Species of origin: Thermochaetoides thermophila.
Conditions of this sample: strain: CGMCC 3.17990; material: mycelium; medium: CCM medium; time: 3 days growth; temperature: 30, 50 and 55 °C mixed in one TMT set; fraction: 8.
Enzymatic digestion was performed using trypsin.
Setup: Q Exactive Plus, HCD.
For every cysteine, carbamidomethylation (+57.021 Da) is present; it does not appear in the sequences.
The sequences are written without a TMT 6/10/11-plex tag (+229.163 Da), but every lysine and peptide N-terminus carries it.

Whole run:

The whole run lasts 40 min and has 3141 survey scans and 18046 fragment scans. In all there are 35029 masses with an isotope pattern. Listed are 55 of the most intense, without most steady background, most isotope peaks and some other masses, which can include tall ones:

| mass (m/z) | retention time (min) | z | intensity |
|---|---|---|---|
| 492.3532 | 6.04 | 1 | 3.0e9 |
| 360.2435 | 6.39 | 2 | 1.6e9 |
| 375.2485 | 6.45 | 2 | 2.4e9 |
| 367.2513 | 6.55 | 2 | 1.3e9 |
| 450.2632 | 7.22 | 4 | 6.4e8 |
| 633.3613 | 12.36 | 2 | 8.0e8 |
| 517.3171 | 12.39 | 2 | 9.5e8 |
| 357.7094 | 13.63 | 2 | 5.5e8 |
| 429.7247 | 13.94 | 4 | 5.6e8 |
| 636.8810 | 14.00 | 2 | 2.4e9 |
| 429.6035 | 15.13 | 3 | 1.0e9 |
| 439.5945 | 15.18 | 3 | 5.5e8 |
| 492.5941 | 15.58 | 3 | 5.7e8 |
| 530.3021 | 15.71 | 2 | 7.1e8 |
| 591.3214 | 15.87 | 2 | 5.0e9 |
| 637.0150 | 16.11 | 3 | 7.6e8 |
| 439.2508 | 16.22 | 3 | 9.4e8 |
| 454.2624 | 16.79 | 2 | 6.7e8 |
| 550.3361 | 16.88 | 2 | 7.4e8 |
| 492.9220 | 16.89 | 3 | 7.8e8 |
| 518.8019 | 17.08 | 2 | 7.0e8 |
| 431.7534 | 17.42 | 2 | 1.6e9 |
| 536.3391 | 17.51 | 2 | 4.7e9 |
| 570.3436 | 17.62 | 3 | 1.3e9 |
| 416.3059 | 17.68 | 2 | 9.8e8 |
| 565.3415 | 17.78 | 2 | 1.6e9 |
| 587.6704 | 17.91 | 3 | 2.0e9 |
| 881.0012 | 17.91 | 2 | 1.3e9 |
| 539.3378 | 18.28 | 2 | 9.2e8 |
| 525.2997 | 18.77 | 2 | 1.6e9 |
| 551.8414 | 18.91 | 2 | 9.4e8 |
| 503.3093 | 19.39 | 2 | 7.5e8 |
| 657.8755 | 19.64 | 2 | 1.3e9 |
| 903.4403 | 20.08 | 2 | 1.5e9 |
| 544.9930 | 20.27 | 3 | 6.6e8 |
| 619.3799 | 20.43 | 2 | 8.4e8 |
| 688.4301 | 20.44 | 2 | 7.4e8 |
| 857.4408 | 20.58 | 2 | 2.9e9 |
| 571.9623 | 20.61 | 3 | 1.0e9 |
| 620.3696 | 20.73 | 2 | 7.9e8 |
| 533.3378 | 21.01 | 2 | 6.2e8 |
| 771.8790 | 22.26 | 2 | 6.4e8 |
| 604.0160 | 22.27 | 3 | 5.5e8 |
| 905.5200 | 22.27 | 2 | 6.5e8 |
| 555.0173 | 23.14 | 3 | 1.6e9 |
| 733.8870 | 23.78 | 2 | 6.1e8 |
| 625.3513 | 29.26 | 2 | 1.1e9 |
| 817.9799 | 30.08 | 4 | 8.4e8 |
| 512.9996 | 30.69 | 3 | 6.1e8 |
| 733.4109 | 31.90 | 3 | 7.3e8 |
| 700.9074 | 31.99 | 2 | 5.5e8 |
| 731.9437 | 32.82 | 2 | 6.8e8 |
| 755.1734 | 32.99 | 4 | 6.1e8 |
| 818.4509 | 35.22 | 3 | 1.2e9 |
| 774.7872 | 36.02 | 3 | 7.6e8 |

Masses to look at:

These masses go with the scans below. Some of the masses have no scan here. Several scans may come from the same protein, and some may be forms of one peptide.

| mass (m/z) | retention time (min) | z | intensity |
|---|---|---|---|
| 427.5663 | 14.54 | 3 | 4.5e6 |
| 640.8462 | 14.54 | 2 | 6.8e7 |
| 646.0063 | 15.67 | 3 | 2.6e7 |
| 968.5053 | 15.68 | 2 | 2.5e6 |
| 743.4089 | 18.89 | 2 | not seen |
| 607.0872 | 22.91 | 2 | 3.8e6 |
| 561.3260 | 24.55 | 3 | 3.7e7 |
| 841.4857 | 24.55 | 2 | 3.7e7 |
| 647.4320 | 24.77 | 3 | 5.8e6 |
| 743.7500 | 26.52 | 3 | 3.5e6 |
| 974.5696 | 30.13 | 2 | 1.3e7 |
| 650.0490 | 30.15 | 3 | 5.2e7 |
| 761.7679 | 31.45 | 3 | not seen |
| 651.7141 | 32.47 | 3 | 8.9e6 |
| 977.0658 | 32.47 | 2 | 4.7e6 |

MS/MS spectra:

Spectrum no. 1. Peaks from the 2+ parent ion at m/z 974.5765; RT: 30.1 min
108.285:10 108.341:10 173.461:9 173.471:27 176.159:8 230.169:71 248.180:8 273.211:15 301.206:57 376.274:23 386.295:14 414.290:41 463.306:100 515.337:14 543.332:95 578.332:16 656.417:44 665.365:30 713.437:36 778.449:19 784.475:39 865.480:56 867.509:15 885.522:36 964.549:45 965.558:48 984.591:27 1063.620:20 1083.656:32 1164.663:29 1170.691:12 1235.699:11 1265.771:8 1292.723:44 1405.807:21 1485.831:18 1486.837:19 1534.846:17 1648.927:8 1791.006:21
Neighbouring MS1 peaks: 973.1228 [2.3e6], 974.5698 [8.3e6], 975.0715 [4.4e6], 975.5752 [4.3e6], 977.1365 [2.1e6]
Ion assignments:
m/z 376.274: y1 +K
m/z 463.306: y2 +S
m/z 578.332: y3 +D
m/z 665.365: y4 +S
m/z 778.449: y5 +L
m/z 865.480: y6 +S
m/z 964.549: y7 +V
m/z 1063.620: y8 +V
m/z 1164.663: y9 +T
m/z 1235.699: y10 +A
m/z 1292.723: y11 +G
m/z 1405.807: y12 +L
m/z 1534.846: y13 +E
m/z 301.206: b1 +A
m/z 414.290: b2 +I
m/z 543.332: b3 +E
m/z 656.417: b4 +L
m/z 713.437: b5 +G
m/z 784.475: b6 +A
m/z 885.522: b7 +T
m/z 984.591: b8 +V
m/z 1083.656: b9 +V
m/z 1170.691: b10 +S
m/z 1485.831: b13 +LSD
m/z 867.509: b7-H2O
m/z 1265.771: b11-H2O
m/z 273.211: a1
m/z 386.295: a2
m/z 515.337: a3
m/z 965.558: precursor-H2O++
m/z 230.169: tag ion
m/z 1486.837: b13 isotope
Rank 1: AIELGATVVSLSDSK [0.90]
Protein: Glutamate dehydrogenase (CTHT_0027970, G0S7F6, Chaetomium thermophilum)

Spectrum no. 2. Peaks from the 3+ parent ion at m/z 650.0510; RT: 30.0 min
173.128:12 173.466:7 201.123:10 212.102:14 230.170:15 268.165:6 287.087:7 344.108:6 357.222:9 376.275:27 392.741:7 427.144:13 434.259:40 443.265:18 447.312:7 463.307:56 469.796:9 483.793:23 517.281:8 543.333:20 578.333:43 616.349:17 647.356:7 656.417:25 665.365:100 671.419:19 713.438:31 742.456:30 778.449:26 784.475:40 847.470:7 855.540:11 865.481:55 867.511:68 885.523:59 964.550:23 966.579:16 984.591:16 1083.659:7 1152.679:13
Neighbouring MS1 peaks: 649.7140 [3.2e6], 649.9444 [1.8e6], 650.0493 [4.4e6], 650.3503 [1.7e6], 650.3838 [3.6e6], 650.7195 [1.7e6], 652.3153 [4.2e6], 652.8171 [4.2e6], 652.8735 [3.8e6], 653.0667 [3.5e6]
The same neutral mass as scan 1, in a different charge state and at about the same time. The peaks in common include scan 1's b9, y1, y2, y3, y4, y5, y6 and y7.
Ion assignments:
m/z 376.275: y1 +K
m/z 463.307: y2 +S
m/z 578.333: y3 +D
m/z 665.365: y4 +S
m/z 778.449: y5 +L
m/z 865.481: y6 +S
m/z 964.550: y7 +V
m/z 543.333: b3 +AIE
m/z 656.417: b4 +L
m/z 713.438: b5 +G
m/z 784.475: b6 +A
m/z 885.523: b7 +T
m/z 984.591: b8 +V
m/z 1083.659: b9 +V
m/z 647.356: y4-H2O
m/z 847.470: y6-H2O
m/z 867.511: b7-H2O
m/z 966.579: b8-H2O
m/z 1152.679: b10-H2O
m/z 173.128: internal TV-CO
m/z 201.123: internal TV
m/z 230.170: tag ion
Rank 1: AIELGATVVSLSDSK [0.99]
Protein: Glutamate dehydrogenase (CTHT_0027970, G0S7F6, Chaetomium thermophilum)

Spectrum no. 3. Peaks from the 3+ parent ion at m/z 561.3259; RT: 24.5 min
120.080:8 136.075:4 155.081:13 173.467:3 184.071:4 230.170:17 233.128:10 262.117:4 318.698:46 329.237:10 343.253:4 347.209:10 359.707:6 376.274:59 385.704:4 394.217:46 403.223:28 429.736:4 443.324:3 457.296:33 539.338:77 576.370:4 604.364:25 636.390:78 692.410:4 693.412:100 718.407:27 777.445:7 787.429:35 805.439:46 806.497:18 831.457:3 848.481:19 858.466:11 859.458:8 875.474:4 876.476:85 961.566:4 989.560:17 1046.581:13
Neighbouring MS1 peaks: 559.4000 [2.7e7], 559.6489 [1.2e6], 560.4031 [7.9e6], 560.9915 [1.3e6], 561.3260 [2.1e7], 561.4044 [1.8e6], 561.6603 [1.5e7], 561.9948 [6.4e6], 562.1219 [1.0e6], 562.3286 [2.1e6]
Ion assignments:
m/z 376.274: y1 +K
m/z 539.338: y2 +Y
m/z 636.390: y3 +P
m/z 318.698: y3++
m/z 693.412: y4 +G
m/z 347.209: y4++
m/z 806.497: y5 +L
m/z 329.237: b1 +V
m/z 457.296: b2 +Q
m/z 604.364: b3 +F
m/z 718.407: b4 +N
m/z 805.439: b5 +S
m/z 876.476: b6 +A
m/z 989.560: b7 +L
m/z 1046.581: b8 +G
m/z 787.429: b5-H2O
m/z 858.466: b6-H2O
m/z 576.370: a3
m/z 777.445: a5
m/z 848.481: a6
m/z 961.566: a7
m/z 155.081: internal GP
m/z 262.117: internal FN
m/z 120.080: imm F
m/z 136.075: imm Y
m/z 230.170: tag ion
Rank 1: VQFNSALGPYK [0.99]
Protein: Glutamate dehydrogenase (CTHT_0027970, G0S7F6, Chaetomium thermophilum)

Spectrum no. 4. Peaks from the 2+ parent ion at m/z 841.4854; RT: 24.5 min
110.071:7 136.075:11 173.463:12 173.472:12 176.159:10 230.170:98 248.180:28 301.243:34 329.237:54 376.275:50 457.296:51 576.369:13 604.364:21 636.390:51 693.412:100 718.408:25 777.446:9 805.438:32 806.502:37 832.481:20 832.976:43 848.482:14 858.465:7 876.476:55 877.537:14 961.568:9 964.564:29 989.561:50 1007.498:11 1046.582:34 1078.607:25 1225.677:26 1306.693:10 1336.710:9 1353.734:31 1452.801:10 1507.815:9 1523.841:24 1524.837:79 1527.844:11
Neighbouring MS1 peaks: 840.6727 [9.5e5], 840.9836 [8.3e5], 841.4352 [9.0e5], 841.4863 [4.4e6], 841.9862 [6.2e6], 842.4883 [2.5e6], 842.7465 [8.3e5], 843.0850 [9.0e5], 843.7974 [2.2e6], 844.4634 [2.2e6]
Same neutral mass as scan 3, in a different charge state and at about the same time. Shared peaks include scan 3's b5, b6, b7, b8, y1, y3, y4 and y5.
Ion assignments:
m/z 376.275: y1 +K
m/z 636.390: y3 +PY
m/z 693.412: y4 +G
m/z 806.502: y5 +L
m/z 877.537: y6 +A
m/z 964.564: y7 +S
m/z 1078.607: y8 +N
m/z 1225.677: y9 +F
m/z 1353.734: y10 +Q
m/z 329.237: b1 +V
m/z 457.296: b2 +Q
m/z 604.364: b3 +F
m/z 718.408: b4 +N
m/z 805.438: b5 +S
m/z 876.476: b6 +A
m/z 989.561: b7 +L
m/z 1046.582: b8 +G
m/z 1306.693: b10 +PY
m/z 1336.710: y10-NH3
m/z 858.465: b6-H2O
m/z 301.243: a1
m/z 576.369: a3
m/z 777.446: a5
m/z 848.482: a6
m/z 961.568: a7
m/z 832.481: precursor-H2O++
m/z 832.976: precursor-NH3++
m/z 136.075: imm Y
m/z 230.170: tag ion
Rank 1: VQFNSALGPYK [0.99]
Protein: Glutamate dehydrogenase (CTHT_0027970, G0S7F6, Chaetomium thermophilum)

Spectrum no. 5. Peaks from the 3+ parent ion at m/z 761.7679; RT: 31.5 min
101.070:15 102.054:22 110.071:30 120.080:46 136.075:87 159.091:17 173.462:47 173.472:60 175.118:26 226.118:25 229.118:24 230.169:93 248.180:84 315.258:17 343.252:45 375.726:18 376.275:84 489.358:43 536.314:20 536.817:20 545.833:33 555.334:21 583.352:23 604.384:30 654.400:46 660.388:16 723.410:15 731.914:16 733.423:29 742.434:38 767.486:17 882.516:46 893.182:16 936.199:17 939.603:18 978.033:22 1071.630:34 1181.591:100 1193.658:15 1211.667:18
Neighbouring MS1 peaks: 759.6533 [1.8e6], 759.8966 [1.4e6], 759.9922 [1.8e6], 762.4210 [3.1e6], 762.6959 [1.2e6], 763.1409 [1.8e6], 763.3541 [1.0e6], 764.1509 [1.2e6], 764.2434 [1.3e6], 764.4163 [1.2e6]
Ion assignments:
m/z 376.275: y1 +K
m/z 489.358: y2 +L
m/z 604.384: y3 +N(deam)
m/z 733.423: y4 +E
m/z 1071.630: y8
m/z 536.314: y8++
m/z 555.334: b3 +EPV
m/z 654.400: b4 +V
m/z 767.486: b5 +I
m/z 882.516: b6 +D
m/z 1211.667: b9 +LSE
m/z 1193.658: b9-H2O
m/z 226.118: internal PGA
m/z 102.054: imm E
m/z 230.169: tag ion
m/z 536.817: y8++ isotope
Rank 1: EPVVIDLSEPGALEN(deam)LK isolated at M+1 [0.85]
Protein: Rho GDP-dissociation inhibitor-like protein (CTHT_0036910, G0S7N0, Chaetomium thermophilum)

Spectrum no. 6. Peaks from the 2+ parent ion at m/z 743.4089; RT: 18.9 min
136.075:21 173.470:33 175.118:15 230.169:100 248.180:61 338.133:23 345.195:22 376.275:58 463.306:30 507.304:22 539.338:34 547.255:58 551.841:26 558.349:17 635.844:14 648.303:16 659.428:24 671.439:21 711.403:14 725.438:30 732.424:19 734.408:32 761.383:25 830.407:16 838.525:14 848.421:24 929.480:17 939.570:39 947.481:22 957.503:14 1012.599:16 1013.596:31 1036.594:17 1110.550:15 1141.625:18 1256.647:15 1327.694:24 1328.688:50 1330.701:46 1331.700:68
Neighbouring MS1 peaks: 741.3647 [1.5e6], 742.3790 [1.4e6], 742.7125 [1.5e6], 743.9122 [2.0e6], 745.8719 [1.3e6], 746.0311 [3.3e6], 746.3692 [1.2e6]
Ion assignments:
m/z 376.275: y1 +K
m/z 539.338: y2 +Y
m/z 725.438: y4 +SV
m/z 838.525: y5 +L
m/z 939.570: y6 +T
m/z 1141.625: y8 +SD
m/z 345.195: b1 +D
m/z 547.255: b3 +SD
m/z 648.303: b4 +T
m/z 761.383: b5 +L
m/z 848.421: b6 +S
m/z 947.481: b7 +V
m/z 1110.550: b8 +Y
m/z 1036.594: y7-H2O
m/z 830.407: b6-H2O
m/z 929.480: b7-H2O
m/z 734.408: precursor-H2O++
m/z 136.075: imm Y
m/z 230.169: tag ion
Rank 1: DSDTLSVYK [0.99]
Protein: Ubiquitin-like protein (CTHT_0058630, G0SCW7, Chaetomium thermophilum)

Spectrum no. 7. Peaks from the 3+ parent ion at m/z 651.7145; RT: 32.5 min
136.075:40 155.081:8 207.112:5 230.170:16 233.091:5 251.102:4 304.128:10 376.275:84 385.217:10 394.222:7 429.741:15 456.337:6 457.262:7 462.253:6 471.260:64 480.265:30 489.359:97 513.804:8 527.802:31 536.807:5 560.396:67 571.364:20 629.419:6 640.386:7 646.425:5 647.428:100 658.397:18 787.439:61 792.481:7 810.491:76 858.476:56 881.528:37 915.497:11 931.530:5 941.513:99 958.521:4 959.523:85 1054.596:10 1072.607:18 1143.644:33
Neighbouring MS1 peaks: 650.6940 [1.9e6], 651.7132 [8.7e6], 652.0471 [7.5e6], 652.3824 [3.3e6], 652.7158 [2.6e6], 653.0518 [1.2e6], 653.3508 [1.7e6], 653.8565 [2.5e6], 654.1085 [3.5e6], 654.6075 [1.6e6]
Ion assignments:
m/z 376.275: y1 +K
m/z 489.359: y2 +L
m/z 560.396: y3 +A
m/z 647.428: y4 +S
m/z 810.491: y5 +Y
m/z 881.528: y6 +A
m/z 456.337: b2 +LL
m/z 571.364: b3 +D
m/z 658.397: b4 +S
m/z 787.439: b5 +E
m/z 858.476: b6 +A
m/z 959.523: b7 +T
m/z 1072.607: b8 +L
m/z 1143.644: b9 +A
m/z 629.419: y4-H2O
m/z 792.481: y5-H2O
m/z 640.386: b4-H2O
m/z 941.513: b7-H2O
m/z 1054.596: b8-H2O
m/z 931.530: a7
m/z 233.091: internal YS-H2O
m/z 251.102: internal YS
m/z 136.075: imm Y
m/z 230.170: tag ion
Rank 1: LLDSEATLAYSALK [0.99]
Protein: Golgi SNAP receptor complex member 1 (CTHT_0009630, G0S0D5, Chaetomium thermophilum)

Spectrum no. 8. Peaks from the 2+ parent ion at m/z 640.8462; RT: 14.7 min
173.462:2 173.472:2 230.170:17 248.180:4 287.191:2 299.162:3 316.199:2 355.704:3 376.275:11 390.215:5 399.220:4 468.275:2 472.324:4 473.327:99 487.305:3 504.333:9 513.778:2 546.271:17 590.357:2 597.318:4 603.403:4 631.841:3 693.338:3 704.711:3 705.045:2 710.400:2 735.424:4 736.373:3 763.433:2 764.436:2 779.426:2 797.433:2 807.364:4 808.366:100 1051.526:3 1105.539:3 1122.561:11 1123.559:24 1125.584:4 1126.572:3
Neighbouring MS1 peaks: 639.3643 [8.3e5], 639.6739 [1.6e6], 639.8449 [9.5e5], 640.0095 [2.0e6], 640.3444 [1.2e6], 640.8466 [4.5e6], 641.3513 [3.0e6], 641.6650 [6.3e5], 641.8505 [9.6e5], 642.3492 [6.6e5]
Ion assignments:
m/z 376.275: y1 +K
m/z 473.327: y2 +P
m/z 735.424: y4 +FD
m/z 287.191: b1 +G
m/z 546.271: b4 +GSD
m/z 693.338: b5 +F
m/z 808.366: b6 +D
m/z 631.841: precursor-H2O++
m/z 230.170: tag ion
Rank 1: GGSDFDPK [0.99]
Protein: Glutamate dehydrogenase (CTHT_0027970, G0S7F6, Chaetomium thermophilum)
Apparently also in the isolation window: THELSVEECVQK [z=3] - b2 468.275, y2 504.333, b3 597.318, y3 603.403, b4 710.400, y4 763.433, b5 797.433

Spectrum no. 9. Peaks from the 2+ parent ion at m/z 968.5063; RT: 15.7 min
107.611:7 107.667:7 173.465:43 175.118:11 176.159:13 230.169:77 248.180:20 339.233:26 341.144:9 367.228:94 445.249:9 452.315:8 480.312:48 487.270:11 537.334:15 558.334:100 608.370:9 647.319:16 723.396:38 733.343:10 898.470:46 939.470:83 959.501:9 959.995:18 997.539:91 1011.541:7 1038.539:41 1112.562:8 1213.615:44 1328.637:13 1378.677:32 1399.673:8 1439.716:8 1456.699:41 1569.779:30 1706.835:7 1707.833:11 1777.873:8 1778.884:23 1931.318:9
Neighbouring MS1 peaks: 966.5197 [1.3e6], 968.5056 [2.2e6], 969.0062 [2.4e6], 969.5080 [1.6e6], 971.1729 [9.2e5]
Ion assignments:
m/z 175.118: y1 +R
m/z 445.249: y5
m/z 558.334: y6 +I
m/z 898.470: y10
m/z 997.539: y11 +V
m/z 1112.562: y12 +D
m/z 1213.615: y13 +T
m/z 1328.637: y14 +D
m/z 1399.673: y15 +A
m/z 1456.699: y16 +G
m/z 1569.779: y17 +I
m/z 367.228: b1 +H
m/z 480.312: b2 +I
m/z 537.334: b3 +G
m/z 608.370: b4 +A
m/z 723.396: b5 +D
m/z 939.470: b7 +TD
m/z 1038.539: b8 +V
m/z 1378.677: b12
m/z 339.233: a1
m/z 452.315: a2
m/z 959.501: precursor-H2O++
m/z 959.995: precursor-NH3++
m/z 341.144: internal PAGD
m/z 230.169: tag ion
Rank 1: HIGADTDVPAGDIGVGGR [0.99]
Protein: Glutamate dehydrogenase (CTHT_0027970, G0S7F6, Chaetomium thermophilum)

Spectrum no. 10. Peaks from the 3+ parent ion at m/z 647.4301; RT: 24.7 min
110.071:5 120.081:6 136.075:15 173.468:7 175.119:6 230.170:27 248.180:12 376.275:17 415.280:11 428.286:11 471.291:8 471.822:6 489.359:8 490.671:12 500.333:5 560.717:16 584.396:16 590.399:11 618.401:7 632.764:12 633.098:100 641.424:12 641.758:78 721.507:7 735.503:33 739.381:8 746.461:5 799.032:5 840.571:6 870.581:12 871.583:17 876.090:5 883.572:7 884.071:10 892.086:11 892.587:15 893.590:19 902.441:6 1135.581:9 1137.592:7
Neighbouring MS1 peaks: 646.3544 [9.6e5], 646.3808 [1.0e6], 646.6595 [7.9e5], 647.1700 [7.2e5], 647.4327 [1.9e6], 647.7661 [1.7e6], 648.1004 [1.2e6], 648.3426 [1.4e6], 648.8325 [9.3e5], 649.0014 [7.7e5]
Ion assignments:
m/z 175.119: y1 +R
m/z 415.280: b3++ +LEK
m/z 471.822: b4++ +L
m/z 883.572: b12++
m/z 590.399: b6-H2O++
m/z 641.424: precursor-H2O+++
m/z 641.758: precursor-NH3+++
m/z 230.170: tag ion
m/z 884.071: b12++ isotope
Rank 1: LEKLVRVLVSGLR [0.35]
Protein: HECT-type E3 ubiquitin transferase (CTHT_0042980, G0SAP1, Chaetomium thermophilum), if the peptide is right

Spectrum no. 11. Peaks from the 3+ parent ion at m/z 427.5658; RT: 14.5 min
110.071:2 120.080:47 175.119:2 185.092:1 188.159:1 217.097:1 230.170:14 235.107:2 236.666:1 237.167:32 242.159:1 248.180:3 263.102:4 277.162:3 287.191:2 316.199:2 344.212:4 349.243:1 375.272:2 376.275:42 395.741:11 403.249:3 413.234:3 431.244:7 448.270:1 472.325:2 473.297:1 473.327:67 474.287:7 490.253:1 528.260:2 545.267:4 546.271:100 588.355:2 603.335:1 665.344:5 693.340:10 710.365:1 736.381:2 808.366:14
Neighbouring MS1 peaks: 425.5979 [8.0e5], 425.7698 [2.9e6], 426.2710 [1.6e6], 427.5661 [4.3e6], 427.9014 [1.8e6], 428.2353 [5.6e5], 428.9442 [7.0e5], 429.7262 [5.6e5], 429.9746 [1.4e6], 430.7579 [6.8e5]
The same neutral mass as scan 8, at another charge and at about the same time. Recurring here: scan 8's b1, b4, b5, b6, y1 and y2.
Ion assignments:
m/z 376.275: y1 +K
m/z 473.327: y2 +P
m/z 237.167: y2++
m/z 588.355: y3 +D
m/z 287.191: b1 +G
m/z 344.212: b2 +G
m/z 431.244: b3 +S
m/z 546.271: b4 +D
m/z 693.340: b5 +F
m/z 808.366: b6 +D
m/z 413.234: b3-H2O
m/z 528.260: b4-H2O
m/z 403.249: a3
m/z 665.344: a5
m/z 235.107: internal DF-CO
m/z 263.102: internal DF
m/z 120.080: imm F
m/z 230.170: tag ion
Rank 1: GGSDFDPK [0.99]
Protein: Glutamate dehydrogenase (CTHT_0027970, G0S7F6, Chaetomium thermophilum)

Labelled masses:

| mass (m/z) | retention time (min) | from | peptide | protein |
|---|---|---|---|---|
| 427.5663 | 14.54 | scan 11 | GGSDFDPK | Glutamate dehydrogenase (G0S7F6) |
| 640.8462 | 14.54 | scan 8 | GGSDFDPK | Glutamate dehydrogenase (G0S7F6) |
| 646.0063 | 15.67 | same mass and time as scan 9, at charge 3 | HIGADTDVPAGDIGVGGR | Glutamate dehydrogenase (G0S7F6) |
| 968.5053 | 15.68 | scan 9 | HIGADTDVPAGDIGVGGR | Glutamate dehydrogenase (G0S7F6) |
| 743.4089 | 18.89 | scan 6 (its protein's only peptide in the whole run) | DSDTLSVYK | Ubiquitin-like protein (G0SCW7) (rests on one peptide) |
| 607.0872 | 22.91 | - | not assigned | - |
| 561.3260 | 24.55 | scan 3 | VQFNSALGPYK | Glutamate dehydrogenase (G0S7F6) |
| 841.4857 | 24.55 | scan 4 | VQFNSALGPYK | Glutamate dehydrogenase (G0S7F6) |
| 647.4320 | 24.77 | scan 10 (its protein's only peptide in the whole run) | LEKLVRVLVSGLR (only a guess) | HECT-type E3 ubiquitin transferase (G0SAP1), if the peptide is right (rests on one peptide) |
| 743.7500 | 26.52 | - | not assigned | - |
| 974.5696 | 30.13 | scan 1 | AIELGATVVSLSDSK | Glutamate dehydrogenase (G0S7F6) |
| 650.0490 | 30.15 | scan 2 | AIELGATVVSLSDSK | Glutamate dehydrogenase (G0S7F6) |
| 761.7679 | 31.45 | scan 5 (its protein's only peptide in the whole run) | EPVVIDLSEPGALEN(deam)LK isolated at M+1 | Rho GDP-dissociation inhibitor-like protein (G0S7N0) (rests on one peptide) |
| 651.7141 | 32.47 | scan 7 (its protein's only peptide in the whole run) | LLDSEATLAYSALK | Golgi SNAP receptor complex member 1 (G0S0D5) (rests on one peptide) |
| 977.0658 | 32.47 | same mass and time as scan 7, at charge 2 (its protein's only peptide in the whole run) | LLDSEATLAYSALK | Golgi SNAP receptor complex member 1 (G0S0D5) (rests on one peptide) |

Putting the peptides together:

- Scans 1, 2, 3, 4, 8, 9 and 11: 4 peptides of Glutamate dehydrogenase (CTHT_0027970, G0S7F6, Chaetomium thermophilum). These scans cover residues 68-78, 115-122, 143-160 and 238-252 of its 451 residues.